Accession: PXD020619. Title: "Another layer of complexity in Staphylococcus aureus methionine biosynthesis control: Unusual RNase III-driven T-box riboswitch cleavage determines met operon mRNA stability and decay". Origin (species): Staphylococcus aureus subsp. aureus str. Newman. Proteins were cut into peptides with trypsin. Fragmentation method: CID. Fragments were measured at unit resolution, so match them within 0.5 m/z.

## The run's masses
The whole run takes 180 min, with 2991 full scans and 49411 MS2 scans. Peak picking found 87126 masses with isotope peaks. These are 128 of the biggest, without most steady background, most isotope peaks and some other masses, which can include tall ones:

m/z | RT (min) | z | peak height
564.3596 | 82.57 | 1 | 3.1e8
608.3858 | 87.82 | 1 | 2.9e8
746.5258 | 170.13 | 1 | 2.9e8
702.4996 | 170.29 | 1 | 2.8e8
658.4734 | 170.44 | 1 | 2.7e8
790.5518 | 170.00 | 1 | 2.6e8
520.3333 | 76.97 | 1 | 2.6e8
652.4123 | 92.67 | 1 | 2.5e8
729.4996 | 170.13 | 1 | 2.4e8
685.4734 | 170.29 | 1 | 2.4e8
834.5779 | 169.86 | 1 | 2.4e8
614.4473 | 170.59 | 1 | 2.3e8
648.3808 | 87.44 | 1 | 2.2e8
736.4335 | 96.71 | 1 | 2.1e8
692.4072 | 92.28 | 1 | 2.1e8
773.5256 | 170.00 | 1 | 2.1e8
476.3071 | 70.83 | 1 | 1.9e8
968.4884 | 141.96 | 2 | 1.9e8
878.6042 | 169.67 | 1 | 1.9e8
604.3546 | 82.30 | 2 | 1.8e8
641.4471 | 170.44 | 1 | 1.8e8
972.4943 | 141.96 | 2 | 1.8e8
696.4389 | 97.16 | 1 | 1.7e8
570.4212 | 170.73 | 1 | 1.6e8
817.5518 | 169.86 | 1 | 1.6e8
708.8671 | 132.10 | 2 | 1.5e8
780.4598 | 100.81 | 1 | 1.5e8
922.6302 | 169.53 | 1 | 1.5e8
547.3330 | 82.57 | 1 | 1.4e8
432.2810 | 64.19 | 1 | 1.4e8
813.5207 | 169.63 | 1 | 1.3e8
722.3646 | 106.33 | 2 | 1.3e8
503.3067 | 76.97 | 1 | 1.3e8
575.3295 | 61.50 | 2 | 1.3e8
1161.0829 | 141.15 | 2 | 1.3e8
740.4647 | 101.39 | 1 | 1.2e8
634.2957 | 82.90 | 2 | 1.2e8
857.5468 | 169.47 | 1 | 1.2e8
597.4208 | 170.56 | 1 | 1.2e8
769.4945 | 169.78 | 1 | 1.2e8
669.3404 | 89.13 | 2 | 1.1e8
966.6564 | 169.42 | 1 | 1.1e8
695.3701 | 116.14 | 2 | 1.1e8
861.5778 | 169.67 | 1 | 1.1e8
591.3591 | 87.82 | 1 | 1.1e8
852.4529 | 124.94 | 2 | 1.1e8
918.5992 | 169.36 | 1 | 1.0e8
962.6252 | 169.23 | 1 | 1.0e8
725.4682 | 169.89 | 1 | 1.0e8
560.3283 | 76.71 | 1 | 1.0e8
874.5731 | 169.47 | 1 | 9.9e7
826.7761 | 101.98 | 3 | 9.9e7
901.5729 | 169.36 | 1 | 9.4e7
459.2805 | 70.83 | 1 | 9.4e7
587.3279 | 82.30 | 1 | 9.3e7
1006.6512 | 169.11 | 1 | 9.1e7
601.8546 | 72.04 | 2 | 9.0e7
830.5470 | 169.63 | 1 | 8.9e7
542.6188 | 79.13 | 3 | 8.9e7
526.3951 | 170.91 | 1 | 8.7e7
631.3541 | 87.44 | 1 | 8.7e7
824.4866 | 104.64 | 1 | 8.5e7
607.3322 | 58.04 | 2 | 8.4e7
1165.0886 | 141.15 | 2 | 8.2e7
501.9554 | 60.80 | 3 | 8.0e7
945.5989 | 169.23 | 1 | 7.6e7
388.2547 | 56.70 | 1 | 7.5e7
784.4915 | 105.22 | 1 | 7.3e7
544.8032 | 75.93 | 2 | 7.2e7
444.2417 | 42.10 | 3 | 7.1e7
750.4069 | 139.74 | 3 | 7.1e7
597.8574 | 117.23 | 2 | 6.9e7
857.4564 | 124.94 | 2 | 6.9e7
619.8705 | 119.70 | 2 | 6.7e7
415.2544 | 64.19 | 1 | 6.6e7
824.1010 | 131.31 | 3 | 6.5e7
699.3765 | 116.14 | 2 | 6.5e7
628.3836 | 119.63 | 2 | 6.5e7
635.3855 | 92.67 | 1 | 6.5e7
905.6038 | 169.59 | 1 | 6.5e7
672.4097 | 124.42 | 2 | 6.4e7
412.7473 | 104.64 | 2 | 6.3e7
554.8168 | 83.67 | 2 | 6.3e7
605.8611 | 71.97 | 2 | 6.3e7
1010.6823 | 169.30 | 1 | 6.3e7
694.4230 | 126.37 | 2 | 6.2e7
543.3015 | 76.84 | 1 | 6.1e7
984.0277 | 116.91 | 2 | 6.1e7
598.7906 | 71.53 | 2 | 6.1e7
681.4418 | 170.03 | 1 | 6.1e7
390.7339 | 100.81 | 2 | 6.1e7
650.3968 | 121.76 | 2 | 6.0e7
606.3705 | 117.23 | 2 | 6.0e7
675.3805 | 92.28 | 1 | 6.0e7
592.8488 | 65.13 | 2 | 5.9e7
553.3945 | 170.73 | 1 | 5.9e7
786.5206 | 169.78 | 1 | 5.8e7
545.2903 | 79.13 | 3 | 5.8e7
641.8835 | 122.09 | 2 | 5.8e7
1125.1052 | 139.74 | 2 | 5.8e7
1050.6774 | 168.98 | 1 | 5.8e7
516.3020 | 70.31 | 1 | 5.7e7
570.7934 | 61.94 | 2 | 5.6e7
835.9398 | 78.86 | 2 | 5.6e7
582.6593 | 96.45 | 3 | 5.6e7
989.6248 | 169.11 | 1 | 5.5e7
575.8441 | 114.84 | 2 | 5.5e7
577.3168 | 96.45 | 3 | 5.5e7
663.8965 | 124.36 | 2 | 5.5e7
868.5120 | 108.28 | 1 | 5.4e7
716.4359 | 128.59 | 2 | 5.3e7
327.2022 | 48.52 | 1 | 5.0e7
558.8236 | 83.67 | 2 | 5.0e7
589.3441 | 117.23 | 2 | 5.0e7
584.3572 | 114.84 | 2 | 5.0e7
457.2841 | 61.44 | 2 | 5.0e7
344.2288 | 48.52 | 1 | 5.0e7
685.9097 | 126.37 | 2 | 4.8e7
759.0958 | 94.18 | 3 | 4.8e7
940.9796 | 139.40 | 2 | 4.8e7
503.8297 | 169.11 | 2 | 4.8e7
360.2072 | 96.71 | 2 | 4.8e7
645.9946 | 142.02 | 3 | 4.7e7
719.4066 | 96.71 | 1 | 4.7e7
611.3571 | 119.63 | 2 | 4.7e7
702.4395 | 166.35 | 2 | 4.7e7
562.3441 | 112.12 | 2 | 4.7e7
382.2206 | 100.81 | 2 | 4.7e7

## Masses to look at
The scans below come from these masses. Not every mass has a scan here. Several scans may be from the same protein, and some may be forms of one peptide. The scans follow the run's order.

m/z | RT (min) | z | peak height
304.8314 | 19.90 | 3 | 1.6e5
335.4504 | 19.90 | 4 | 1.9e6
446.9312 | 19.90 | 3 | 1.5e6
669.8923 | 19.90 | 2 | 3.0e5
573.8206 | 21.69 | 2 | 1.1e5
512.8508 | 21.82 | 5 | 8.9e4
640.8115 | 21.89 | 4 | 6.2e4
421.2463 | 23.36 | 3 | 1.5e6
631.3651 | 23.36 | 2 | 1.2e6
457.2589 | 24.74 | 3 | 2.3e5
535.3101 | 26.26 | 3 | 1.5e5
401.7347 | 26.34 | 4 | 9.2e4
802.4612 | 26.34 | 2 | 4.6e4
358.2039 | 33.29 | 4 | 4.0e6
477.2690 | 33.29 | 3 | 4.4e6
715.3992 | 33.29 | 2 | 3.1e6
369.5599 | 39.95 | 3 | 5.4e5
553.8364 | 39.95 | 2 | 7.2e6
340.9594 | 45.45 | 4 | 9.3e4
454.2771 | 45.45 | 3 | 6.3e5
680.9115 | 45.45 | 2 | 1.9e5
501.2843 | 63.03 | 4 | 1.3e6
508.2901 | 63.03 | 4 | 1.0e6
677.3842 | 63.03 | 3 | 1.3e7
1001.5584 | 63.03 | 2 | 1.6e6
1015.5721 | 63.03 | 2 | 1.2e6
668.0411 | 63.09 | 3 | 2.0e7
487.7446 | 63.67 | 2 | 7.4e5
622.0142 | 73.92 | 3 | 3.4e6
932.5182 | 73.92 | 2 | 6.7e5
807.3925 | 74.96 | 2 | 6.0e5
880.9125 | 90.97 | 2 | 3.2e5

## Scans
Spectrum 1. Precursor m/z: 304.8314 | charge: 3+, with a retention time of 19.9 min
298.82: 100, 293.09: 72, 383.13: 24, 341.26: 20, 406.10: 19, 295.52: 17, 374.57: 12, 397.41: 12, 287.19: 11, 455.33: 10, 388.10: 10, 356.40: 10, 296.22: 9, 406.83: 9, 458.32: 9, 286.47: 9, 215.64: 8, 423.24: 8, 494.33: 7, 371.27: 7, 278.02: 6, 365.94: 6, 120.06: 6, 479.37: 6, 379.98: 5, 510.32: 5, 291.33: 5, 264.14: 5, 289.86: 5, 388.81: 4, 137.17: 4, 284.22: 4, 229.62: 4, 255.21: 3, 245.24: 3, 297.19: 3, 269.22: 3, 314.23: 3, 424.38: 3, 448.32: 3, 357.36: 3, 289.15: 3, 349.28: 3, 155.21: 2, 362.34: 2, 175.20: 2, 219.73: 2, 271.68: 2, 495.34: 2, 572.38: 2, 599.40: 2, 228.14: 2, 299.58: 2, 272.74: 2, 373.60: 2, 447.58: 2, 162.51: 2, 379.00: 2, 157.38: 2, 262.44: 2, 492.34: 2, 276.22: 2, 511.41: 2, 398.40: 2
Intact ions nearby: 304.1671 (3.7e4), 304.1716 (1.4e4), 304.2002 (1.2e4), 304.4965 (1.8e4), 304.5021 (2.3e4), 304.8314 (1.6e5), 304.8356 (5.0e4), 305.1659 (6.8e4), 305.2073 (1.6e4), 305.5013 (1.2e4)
Rank 1: FR[+10.0083]GSNWK[+8.0142] [near certain]
Assigned peaks:
| m/z | ion |
|---|---|
| 155.21 | y1 |
| 296.22 | b2-H2O |
| 298.82 | precursor-H2O+++ |
| 314.23 | b2 |
| 341.26 | y2 |
| 371.27 | b3 |
| 383.13 | y6++ |
| 455.33 | y3 |
| 458.32 | b4 |
| 572.38 | b5 |
| 599.40 | y5 |

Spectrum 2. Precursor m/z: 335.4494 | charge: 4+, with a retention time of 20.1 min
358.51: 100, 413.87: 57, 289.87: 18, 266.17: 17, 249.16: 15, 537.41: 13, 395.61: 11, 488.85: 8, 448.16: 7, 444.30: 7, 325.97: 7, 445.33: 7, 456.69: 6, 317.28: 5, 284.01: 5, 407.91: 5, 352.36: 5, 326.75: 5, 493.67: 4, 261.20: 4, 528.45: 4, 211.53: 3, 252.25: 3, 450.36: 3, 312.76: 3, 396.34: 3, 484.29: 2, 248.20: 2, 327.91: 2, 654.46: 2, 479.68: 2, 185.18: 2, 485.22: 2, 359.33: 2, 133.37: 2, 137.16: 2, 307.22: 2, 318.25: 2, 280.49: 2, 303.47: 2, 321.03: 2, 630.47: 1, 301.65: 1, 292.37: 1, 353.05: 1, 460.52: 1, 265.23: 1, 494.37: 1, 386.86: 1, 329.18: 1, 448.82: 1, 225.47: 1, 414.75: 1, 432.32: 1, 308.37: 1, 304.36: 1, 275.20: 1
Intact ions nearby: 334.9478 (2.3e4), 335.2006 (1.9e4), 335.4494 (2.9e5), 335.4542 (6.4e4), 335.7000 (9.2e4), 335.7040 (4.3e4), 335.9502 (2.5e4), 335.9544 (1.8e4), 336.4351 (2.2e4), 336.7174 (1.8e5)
Rank 1: VR[+10.0083]PSVK[+8.0142]PIC[+57.0215]EK[+8.0142] [near certain]
Assigned peaks:
| m/z | ion |
|---|---|
| 248.20 | b2-H2O |
| 249.16 | b2-NH3 |
| 358.51 | y9+++ |
| 395.61 | y6++ or b10+++ |
| 413.87 | y10+++ |
| 444.30 | y3 |
| 450.36 | b4 |
| 488.85 | y8++ |
| 537.41 | y9++ |
| 654.46 | y5 |

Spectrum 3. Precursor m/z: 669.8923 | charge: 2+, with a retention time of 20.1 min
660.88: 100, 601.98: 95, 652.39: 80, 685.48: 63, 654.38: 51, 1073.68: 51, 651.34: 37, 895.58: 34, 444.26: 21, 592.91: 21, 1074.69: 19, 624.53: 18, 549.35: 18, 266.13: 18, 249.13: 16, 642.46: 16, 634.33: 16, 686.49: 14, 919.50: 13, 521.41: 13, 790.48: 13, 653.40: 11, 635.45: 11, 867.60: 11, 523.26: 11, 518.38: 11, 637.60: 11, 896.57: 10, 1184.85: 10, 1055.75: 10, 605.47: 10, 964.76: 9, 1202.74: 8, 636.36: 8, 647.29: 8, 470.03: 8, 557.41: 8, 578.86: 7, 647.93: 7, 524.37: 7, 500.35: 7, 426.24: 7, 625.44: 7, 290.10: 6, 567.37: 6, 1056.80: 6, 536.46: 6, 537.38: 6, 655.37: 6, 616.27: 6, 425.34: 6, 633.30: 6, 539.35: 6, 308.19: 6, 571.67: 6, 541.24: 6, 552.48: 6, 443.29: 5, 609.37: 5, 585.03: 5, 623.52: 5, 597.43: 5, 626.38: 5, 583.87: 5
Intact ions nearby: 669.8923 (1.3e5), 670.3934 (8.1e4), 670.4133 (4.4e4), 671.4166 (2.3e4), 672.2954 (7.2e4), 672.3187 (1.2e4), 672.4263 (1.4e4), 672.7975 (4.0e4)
Rank 1: VR[+10.0083]PSVK[+8.0142]PIC[+57.0215]EK[+8.0142] [near certain]
Assigned peaks:
| m/z | ion |
|---|---|
| 249.13 | b2-NH3 |
| 266.13 | b2 |
| 426.24 | y3-H2O |
| 444.26 | y3 |
| 521.41 | a5 |
| 539.35 | y4-H2O |
| 549.35 | b5 |
| 557.41 | y4 |
| 592.91 | b10++ |
| 654.38 | y5 |
| 655.37 | y5 isotope |
| 660.88 | precursor-H2O++ |
| 685.48 | b6 |
| 686.49 | b6 isotope |
| 790.48 | y6 |
| 867.60 | a8 |
| 895.58 | b8 |
| 896.57 | b8 isotope |
| 1055.75 | b9 |
| 1056.80 | b9 isotope |
| 1073.68 | y9 |
| 1074.69 | y9 isotope |

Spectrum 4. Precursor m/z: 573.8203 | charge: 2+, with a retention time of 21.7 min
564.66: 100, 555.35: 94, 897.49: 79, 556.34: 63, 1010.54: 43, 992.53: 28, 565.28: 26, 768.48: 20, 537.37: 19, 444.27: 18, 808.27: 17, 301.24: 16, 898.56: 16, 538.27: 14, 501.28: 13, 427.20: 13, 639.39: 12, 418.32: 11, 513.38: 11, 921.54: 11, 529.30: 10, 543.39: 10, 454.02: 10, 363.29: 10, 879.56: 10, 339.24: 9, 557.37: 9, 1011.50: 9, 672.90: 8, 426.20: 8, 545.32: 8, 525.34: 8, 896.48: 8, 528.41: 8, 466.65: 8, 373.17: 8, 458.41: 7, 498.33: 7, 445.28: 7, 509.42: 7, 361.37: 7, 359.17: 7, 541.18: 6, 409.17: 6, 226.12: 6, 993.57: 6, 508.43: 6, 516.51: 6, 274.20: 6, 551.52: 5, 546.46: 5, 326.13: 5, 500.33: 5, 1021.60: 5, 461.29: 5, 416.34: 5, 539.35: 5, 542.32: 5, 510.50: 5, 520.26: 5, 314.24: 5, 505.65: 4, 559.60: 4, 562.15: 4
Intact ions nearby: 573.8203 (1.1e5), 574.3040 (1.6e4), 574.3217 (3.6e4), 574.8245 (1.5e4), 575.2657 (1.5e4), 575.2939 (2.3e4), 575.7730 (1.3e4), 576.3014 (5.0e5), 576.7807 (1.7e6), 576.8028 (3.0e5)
Rank 1: K[+8.0142]IEENGELAK[+8.0142] [near certain]
Assigned peaks:
| m/z | ion |
|---|---|
| 226.12 | y2 |
| 339.24 | y3 |
| 361.37 | b3-H2O |
| 525.34 | y5 |
| 564.66 | precursor-H2O++ |
| 639.39 | y6 |
| 768.48 | y7 |
| 879.56 | y8-H2O |
| 897.49 | y8 |
| 898.56 | y8 isotope |
| 921.54 | b8 |
| 992.53 | b9 |
| 1010.54 | y9 |
| 1011.50 | y9 isotope |

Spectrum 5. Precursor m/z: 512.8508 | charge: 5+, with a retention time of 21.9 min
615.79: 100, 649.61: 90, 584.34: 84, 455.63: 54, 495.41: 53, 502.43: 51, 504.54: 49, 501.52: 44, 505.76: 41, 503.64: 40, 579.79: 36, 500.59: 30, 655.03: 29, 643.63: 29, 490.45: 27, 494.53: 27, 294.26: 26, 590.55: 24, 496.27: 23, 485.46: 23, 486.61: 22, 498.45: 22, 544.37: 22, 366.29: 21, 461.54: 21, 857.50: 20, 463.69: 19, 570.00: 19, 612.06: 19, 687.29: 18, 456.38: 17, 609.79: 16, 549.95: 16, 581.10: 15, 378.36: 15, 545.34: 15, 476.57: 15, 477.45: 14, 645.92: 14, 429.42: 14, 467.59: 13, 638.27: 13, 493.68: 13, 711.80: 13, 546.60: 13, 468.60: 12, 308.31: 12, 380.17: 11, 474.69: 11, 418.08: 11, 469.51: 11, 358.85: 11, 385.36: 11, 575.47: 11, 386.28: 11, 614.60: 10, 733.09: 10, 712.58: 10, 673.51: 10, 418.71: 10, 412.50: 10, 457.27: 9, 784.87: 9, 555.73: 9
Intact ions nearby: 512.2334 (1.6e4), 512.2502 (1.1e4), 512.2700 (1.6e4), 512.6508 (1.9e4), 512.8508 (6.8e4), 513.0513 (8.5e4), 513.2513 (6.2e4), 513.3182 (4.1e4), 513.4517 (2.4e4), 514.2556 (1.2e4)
Rank 1: GGIHHITGVEHNEEGK[+8.0142]PSESASNR[+10.0083] [near certain]
Assigned peaks:
| m/z | ion |
|---|---|
| 501.52 | b10++ |
| 502.43 | b5 |
| 504.54 | b14+++ |
| 544.37 | y5 |
| 649.61 | y18+++ |
| 655.03 | y12++ |
| 673.51 | y6 |
| 857.50 | y8 |

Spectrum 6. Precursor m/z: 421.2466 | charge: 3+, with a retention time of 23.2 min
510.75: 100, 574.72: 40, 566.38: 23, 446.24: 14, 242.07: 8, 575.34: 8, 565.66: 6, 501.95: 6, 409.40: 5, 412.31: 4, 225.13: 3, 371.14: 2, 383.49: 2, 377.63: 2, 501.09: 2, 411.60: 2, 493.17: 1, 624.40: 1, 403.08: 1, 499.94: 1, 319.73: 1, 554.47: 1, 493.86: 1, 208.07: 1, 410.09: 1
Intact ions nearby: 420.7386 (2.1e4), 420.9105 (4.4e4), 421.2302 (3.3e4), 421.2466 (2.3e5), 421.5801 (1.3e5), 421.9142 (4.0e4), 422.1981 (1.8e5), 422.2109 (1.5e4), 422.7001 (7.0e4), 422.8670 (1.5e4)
Rank 1: IQETR[+10.0083]PLSATK[+8.0142] [near certain]
Assigned peaks:
| m/z | ion |
|---|---|
| 225.13 | b2-NH3 |
| 242.07 | b2 |
| 371.14 | b3 |
| 446.24 | y8++ |
| 501.95 | y9-H2O++ |
| 510.75 | y9++ |
| 574.72 | y10++ |

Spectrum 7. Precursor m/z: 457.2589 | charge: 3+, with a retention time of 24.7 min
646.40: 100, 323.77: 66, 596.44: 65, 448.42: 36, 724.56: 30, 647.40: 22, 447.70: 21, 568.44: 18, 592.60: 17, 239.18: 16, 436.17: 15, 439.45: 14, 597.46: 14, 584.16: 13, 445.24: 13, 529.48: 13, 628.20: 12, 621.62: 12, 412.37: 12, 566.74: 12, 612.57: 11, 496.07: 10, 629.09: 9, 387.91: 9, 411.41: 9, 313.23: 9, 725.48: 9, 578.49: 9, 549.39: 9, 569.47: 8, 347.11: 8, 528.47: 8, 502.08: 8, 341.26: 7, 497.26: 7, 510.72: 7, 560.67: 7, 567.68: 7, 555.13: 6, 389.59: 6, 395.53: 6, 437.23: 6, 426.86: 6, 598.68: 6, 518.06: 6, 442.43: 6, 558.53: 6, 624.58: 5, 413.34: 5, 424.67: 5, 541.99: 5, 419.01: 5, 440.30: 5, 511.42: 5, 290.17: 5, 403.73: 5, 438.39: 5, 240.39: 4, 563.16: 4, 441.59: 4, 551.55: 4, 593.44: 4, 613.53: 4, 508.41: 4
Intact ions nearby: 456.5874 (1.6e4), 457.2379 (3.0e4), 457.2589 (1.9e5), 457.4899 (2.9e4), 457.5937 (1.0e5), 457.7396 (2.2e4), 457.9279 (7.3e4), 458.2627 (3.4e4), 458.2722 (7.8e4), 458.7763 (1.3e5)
Rank 1: [+57.0215]-VRPSVKPIC[+57.0215]EK [likely]
Assigned peaks:
| m/z | ion |
|---|---|
| 313.23 | b2 |
| 323.77 | y5++ |
| 387.91 | y6++ |
| 411.41 | b7++ |
| 436.17 | y3 |
| 529.48 | y9++ |
| 549.39 | y4 |
| 596.44 | b5 |
| 597.46 | b5 isotope |
| 612.57 | b10++ |
| 646.40 | y5 |
| 647.40 | y5 isotope |
| 724.56 | b6 |
| 725.48 | b6 isotope |

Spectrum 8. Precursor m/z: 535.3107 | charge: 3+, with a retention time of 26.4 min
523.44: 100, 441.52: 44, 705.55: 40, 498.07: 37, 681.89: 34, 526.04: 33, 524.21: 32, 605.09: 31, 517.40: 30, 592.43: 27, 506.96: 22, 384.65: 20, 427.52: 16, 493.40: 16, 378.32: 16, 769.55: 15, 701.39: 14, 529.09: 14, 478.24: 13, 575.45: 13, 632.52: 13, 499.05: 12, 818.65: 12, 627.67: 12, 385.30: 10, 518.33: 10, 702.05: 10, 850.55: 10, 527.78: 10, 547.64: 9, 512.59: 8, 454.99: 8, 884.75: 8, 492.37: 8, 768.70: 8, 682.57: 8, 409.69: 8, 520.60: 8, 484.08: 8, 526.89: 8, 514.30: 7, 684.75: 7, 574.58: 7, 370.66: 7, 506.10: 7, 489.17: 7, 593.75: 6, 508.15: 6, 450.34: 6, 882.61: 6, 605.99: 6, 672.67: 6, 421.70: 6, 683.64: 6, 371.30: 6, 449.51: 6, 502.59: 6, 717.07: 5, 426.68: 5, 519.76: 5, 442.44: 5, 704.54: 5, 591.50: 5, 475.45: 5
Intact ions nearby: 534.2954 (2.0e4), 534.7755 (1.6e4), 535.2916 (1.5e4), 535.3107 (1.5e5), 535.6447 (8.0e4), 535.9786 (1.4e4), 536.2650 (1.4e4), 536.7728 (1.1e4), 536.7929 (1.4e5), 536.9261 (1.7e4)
Rank 1: QLVNHGHILVDGK[+8.0142]R[+10.0083] [near certain]
Assigned peaks:
| m/z | ion |
|---|---|
| 378.32 | y3 |
| 441.52 | b8-H2O++ |
| 450.34 | b8++ |
| 478.24 | y8++ |
| 493.40 | y4 |
| 498.07 | b9-H2O++ or y9-H2O++ |
| 506.96 | y9++ or b9++ |
| 547.64 | b10-H2O++ |
| 575.45 | y10++ or y5-NH3 |
| 592.43 | y5 or b5 |
| 605.09 | b11-H2O++ |
| 632.52 | y11++ |
| 681.89 | y12++ |
| 705.55 | y6 |
| 818.65 | y7 |

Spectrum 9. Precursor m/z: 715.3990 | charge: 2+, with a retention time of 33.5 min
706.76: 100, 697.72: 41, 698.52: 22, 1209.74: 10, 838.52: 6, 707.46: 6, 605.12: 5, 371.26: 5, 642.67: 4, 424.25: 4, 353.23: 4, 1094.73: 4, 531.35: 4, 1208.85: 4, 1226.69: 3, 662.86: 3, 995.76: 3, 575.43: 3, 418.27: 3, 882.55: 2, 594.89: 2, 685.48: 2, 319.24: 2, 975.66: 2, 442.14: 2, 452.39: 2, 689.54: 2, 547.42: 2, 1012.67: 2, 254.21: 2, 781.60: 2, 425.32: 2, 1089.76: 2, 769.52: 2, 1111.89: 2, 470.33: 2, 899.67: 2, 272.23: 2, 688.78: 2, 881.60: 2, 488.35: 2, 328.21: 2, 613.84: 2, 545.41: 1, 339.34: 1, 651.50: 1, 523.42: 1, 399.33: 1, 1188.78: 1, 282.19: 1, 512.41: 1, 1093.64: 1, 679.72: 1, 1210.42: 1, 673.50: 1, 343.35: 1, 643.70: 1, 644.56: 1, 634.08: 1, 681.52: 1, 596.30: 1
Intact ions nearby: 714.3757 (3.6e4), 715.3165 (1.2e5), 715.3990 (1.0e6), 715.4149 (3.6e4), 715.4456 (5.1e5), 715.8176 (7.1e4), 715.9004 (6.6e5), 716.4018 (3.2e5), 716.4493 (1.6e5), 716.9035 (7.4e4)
Against scan 8, this peptide measures about 174.13 Da lighter. Moved by the same mass, divided by the ion's charge: scan 8's y4 to 319.24 (y3 here), y6 to 531.35 (y5 here), y12++ to 594.89 (y11++ here).
Rank 1: QLVNHGHILVDGK [near certain]
Assigned peaks:
| m/z | ion |
|---|---|
| 319.24 | y3 |
| 418.27 | y4 |
| 531.35 | y5 |
| 575.43 | b5-NH3 |
| 594.89 | y11++ |
| 706.76 | precursor-H2O++ |
| 838.52 | y8 |
| 882.55 | b8-NH3 |
| 975.66 | y9 |
| 1094.73 | b10-NH3 |
| 1209.74 | b11-NH3 |
| 1226.69 | b11 |

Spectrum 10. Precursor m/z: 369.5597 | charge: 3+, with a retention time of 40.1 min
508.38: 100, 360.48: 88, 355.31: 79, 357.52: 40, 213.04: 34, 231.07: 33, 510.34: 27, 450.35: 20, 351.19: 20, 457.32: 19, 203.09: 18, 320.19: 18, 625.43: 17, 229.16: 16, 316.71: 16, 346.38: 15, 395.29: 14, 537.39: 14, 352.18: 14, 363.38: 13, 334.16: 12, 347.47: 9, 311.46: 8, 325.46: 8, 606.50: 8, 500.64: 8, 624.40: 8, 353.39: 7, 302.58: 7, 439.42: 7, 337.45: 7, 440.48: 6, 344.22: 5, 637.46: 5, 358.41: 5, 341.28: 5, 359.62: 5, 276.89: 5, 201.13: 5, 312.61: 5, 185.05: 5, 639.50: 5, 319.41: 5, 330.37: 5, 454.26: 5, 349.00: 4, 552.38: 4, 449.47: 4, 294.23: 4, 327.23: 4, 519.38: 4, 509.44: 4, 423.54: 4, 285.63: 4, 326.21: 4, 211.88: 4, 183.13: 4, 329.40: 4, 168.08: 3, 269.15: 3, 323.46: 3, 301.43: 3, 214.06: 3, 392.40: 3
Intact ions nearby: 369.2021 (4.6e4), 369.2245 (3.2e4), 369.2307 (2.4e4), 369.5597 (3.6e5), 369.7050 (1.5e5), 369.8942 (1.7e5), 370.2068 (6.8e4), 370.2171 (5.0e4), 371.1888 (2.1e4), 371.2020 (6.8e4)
Rank 1: R[+10.0083]LGISLSGTGK[+8.0142] [very likely]
Assigned peaks:
| m/z | ion |
|---|---|
| 229.16 | y5++ |
| 316.71 | b6-H2O++ |
| 320.19 | b3-NH3 or y7-H2O++ |
| 360.48 | b7-H2O++ |
| 450.35 | b4 |
| 457.32 | y5 |
| 537.39 | b5 |

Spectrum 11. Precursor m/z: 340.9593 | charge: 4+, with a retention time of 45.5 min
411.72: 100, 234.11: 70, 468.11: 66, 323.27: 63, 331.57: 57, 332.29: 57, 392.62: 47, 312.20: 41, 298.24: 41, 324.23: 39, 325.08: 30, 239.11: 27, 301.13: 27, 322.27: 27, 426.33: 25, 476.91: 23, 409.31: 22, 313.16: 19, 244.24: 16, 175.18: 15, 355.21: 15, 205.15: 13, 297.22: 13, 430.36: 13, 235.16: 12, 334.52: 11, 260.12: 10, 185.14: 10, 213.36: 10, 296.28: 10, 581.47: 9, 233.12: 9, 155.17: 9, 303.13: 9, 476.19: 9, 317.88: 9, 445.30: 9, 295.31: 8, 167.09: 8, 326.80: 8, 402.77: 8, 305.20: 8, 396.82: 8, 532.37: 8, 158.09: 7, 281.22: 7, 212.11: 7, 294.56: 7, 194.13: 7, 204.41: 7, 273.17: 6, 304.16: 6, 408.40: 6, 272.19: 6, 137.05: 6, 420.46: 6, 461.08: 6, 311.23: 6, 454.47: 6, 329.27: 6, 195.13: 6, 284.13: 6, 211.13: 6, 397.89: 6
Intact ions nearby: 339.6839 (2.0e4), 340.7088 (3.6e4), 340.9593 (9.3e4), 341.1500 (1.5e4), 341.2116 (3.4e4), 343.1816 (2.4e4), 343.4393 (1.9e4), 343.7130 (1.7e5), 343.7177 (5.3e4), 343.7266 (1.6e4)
Rank 1: K[+8.0142]K[+8.0142]LSEYGLQLR[+10.0083] [near certain]
Assigned peaks:
| m/z | ion |
|---|---|
| 167.09 | y1-H2O |
| 185.14 | y1 |
| 273.17 | b2 |
| 281.22 | y2-NH3 |
| 298.24 | y2 |
| 411.72 | b7++ |
| 426.33 | y3 |
| 468.11 | b8++ |
| 532.37 | b9++ |

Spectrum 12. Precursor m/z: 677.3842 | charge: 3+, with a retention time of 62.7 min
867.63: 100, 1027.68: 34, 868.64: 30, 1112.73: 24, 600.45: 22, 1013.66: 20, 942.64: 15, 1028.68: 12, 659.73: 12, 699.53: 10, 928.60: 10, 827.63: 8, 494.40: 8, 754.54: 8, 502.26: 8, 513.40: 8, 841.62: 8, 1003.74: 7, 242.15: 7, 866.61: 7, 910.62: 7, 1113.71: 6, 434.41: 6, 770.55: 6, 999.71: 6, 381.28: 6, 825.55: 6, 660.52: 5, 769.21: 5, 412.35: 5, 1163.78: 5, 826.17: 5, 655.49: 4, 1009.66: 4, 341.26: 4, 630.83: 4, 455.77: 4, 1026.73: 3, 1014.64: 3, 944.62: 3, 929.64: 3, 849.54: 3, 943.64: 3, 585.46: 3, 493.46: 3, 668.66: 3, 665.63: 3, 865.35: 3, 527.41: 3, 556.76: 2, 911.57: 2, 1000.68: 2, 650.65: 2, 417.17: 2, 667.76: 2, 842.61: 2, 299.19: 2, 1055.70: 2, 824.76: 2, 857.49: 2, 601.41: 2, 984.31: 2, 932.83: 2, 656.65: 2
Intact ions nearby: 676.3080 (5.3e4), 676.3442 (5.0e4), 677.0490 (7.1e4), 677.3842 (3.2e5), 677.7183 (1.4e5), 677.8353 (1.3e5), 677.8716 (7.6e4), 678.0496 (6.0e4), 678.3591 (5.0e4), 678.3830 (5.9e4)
Rank 1: R[+10.0083]VDIPSYSVK[+8.0142]PGQTISVR[+10.0083] [near certain]
Assigned peaks:
| m/z | ion |
|---|---|
| 381.28 | b3 |
| 494.40 | b4 |
| 585.46 | y5 |
| 659.73 | b12++ |
| 769.21 | y14++ |
| 770.55 | y7 |
| 825.55 | y15++ |
| 841.62 | b7 |
| 842.61 | b7 isotope |
| 867.63 | y8 |
| 868.64 | y8 isotope |
| 910.62 | b8-H2O |
| 928.60 | b8 |
| 929.64 | b8 isotope |
| 932.83 | y17++ |
| 1003.74 | y9 |
| 1009.66 | b9-H2O |
| 1027.68 | b9 |
| 1028.68 | b9 isotope |
| 1163.78 | b10 |

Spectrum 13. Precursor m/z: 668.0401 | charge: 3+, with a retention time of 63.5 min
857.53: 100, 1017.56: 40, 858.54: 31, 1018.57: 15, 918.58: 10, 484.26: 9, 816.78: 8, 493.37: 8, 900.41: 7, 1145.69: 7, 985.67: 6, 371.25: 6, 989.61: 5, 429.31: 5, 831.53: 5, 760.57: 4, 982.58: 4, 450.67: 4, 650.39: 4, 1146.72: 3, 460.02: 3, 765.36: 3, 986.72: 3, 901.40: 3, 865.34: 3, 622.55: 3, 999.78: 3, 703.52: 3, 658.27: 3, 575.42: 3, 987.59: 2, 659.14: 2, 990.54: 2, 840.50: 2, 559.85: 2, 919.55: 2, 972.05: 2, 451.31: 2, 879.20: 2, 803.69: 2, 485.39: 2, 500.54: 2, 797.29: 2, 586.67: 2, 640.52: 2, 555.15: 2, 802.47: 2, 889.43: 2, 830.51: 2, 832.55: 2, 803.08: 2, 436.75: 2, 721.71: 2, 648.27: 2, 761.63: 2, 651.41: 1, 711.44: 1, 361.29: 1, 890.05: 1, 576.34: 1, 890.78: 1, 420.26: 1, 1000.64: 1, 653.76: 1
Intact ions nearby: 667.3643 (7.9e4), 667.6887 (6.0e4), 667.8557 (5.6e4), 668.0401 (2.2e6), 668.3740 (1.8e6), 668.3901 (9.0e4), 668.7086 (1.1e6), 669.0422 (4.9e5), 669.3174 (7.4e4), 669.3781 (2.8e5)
Rank 1: RVDIPSYSVKPGQTISVR [near certain]
Assigned peaks:
| m/z | ion |
|---|---|
| 371.25 | b3 |
| 429.31 | y8++ |
| 484.26 | b4 |
| 485.39 | b4 isotope |
| 493.37 | y9++ |
| 575.42 | y5 |
| 703.52 | y6 |
| 760.57 | y7 |
| 761.63 | y7 isotope |
| 816.78 | y15++ |
| 831.53 | b7 |
| 832.55 | b7 isotope |
| 840.50 | y8-NH3 |
| 857.53 | y8 |
| 858.54 | y8 isotope |
| 900.41 | b8-H2O |
| 918.58 | b8 |
| 919.55 | b8 isotope |
| 985.67 | y9 |
| 986.72 | y9 isotope |
| 1017.56 | b9 |
| 1018.57 | b9 isotope |
| 1145.69 | b10 |
| 1146.72 | b10 isotope |

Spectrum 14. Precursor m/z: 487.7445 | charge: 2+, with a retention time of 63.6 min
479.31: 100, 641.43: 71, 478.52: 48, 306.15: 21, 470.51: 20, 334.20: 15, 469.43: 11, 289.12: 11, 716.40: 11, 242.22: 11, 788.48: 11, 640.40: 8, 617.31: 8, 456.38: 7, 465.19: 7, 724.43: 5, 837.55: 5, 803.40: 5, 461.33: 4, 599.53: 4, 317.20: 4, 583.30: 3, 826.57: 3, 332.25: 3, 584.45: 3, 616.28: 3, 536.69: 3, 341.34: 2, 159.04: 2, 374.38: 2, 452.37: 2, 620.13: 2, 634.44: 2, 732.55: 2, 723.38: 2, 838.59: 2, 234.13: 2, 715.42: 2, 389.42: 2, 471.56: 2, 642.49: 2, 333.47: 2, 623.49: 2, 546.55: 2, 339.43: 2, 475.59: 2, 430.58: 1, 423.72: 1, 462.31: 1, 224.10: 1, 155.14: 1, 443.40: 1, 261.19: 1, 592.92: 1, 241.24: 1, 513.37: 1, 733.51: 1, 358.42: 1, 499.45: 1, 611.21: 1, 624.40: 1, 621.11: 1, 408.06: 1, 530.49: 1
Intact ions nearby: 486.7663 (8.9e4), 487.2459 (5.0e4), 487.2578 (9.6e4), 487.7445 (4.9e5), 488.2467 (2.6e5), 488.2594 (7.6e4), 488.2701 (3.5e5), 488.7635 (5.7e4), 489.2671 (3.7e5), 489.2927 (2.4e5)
Rank 1: WFGQDVSK[+8.0142] [near certain]
Assigned peaks:
| m/z | ion |
|---|---|
| 242.22 | y2 |
| 306.15 | a2 |
| 334.20 | b2 |
| 341.34 | y3 |
| 456.38 | y4 |
| 478.52 | precursor-H2O++ |
| 616.28 | b5-H2O |
| 617.31 | b5-NH3 |
| 634.44 | b5 |
| 641.43 | y6 |
| 642.49 | y6 isotope |
| 716.40 | b6-NH3 |
| 788.48 | y7 |
| 803.40 | b7-NH3 |

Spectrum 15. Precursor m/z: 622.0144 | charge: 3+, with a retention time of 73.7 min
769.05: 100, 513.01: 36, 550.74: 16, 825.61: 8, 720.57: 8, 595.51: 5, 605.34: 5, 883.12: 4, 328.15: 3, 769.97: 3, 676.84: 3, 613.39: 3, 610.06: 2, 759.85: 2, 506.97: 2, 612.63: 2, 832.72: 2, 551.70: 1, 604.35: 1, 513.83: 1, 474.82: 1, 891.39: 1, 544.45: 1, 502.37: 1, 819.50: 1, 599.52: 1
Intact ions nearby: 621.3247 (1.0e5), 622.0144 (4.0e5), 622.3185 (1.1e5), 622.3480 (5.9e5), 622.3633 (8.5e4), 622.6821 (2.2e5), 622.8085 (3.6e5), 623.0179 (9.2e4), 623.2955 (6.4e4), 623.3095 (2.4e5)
Relative to scan 12, this peptide measures about 166.11 Da lighter. The peaks in common include that scan's y14++ and y15++. Shifted by that mass: scan 12's b4 to 328.15 (b3 here).
Rank 1: VDIPSYSVK[+8.0142]PGQTISVR[+10.0083] [near certain]
Assigned peaks:
| m/z | ion |
|---|---|
| 328.15 | b3 |
| 513.01 | y14+++ |
| 550.74 | y15+++ |
| 595.51 | y11++ |
| 676.84 | y12++ |
| 720.57 | y13++ |
| 759.85 | y14-H2O++ |
| 769.05 | y14++ |
| 825.61 | y15++ |
| 883.12 | y16++ |

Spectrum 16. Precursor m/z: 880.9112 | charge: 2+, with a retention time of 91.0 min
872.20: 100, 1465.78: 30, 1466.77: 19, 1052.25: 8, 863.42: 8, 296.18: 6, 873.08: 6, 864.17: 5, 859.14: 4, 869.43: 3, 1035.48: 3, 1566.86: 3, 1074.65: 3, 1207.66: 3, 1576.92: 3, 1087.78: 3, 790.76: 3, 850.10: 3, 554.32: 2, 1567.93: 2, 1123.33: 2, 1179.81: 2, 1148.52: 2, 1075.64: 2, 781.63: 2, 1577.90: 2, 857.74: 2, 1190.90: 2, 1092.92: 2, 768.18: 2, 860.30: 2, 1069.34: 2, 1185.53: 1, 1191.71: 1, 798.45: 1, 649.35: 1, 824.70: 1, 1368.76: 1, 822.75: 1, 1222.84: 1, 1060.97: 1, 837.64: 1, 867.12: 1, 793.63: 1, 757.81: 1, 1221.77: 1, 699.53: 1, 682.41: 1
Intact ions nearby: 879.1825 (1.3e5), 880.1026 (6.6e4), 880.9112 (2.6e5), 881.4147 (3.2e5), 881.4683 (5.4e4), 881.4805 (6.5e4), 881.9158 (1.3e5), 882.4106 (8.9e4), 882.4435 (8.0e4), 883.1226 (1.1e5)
Rank 1: unknown

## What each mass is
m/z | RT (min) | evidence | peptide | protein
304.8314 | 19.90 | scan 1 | FR[+10.0083]GSNWK[+8.0142] | rpsD
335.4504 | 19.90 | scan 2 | VR[+10.0083]PSVK[+8.0142]PIC[+57.0215]EK[+8.0142] | rpmJ
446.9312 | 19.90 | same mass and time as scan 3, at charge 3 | VR[+10.0083]PSVK[+8.0142]PIC[+57.0215]EK[+8.0142] | rpmJ
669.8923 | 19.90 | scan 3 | VR[+10.0083]PSVK[+8.0142]PIC[+57.0215]EK[+8.0142] | rpmJ
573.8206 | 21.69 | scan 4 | K[+8.0142]IEENGELAK[+8.0142] | Amino acid ABC transporter, amino acid-binding protein (A0A0H3KAB2)
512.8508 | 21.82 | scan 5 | GGIHHITGVEHNEEGK[+8.0142]PSESASNR[+10.0083] | porA
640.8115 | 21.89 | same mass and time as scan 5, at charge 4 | GGIHHITGVEHNEEGK[+8.0142]PSESASNR[+10.0083] | porA
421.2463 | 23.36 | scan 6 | IQETR[+10.0083]PLSATK[+8.0142] | rpsQ
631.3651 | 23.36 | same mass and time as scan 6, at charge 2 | IQETR[+10.0083]PLSATK[+8.0142] | rpsQ
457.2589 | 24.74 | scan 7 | [+57.0215]-VRPSVKPIC[+57.0215]EK (uncertain) | rpmJ, if the peptide is right
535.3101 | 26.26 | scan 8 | QLVNHGHILVDGK[+8.0142]R[+10.0083] | rpsD
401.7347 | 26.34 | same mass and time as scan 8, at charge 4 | QLVNHGHILVDGK[+8.0142]R[+10.0083] | rpsD
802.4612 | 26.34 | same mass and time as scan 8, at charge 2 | QLVNHGHILVDGK[+8.0142]R[+10.0083] | rpsD
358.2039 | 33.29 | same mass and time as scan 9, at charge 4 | QLVNHGHILVDGK | rpsD
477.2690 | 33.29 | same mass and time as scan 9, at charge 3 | QLVNHGHILVDGK | rpsD
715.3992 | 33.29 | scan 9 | QLVNHGHILVDGK | rpsD
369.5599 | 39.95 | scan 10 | R[+10.0083]LGISLSGTGK[+8.0142] | rpsD
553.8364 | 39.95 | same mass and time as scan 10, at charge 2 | R[+10.0083]LGISLSGTGK[+8.0142] | rpsD
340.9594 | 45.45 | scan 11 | K[+8.0142]K[+8.0142]LSEYGLQLR[+10.0083] | rpsD
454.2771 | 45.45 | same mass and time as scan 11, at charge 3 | K[+8.0142]K[+8.0142]LSEYGLQLR[+10.0083] | rpsD
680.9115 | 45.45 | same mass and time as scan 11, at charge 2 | K[+8.0142]K[+8.0142]LSEYGLQLR[+10.0083] | rpsD
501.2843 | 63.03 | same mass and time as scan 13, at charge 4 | RVDIPSYSVKPGQTISVR | rpsD
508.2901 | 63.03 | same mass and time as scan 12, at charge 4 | R[+10.0083]VDIPSYSVK[+8.0142]PGQTISVR[+10.0083] | rpsD
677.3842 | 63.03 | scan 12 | R[+10.0083]VDIPSYSVK[+8.0142]PGQTISVR[+10.0083] | rpsD
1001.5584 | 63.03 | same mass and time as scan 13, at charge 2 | RVDIPSYSVKPGQTISVR | rpsD
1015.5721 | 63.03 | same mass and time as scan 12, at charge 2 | R[+10.0083]VDIPSYSVK[+8.0142]PGQTISVR[+10.0083] | rpsD
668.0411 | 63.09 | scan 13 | RVDIPSYSVKPGQTISVR | rpsD
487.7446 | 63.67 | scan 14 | WFGQDVSK[+8.0142] | Amino acid ABC transporter, amino acid-binding protein (A0A0H3KAB2)
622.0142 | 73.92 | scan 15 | VDIPSYSVK[+8.0142]PGQTISVR[+10.0083] | rpsD
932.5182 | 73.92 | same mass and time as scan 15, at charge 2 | VDIPSYSVK[+8.0142]PGQTISVR[+10.0083] | rpsD
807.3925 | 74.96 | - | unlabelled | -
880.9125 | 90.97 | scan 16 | unlabelled | -

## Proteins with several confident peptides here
- Scans 1, 8, 9, 10, 11, 12, 13 and 15: 7 peptides of Small ribosomal subunit protein uS4 (rpsD, A6QHQ3). These scans cover residues 4-10, 14-24, 42-52 and 112-142 of its 200 residues.
- Scans 4 and 14: 2 peptides of Amino acid ABC transporter, amino acid-binding protein (NWMN_2313, A0A0H3KAB2). These scans cover residues 236-245 and 250-257 of its 259 residues.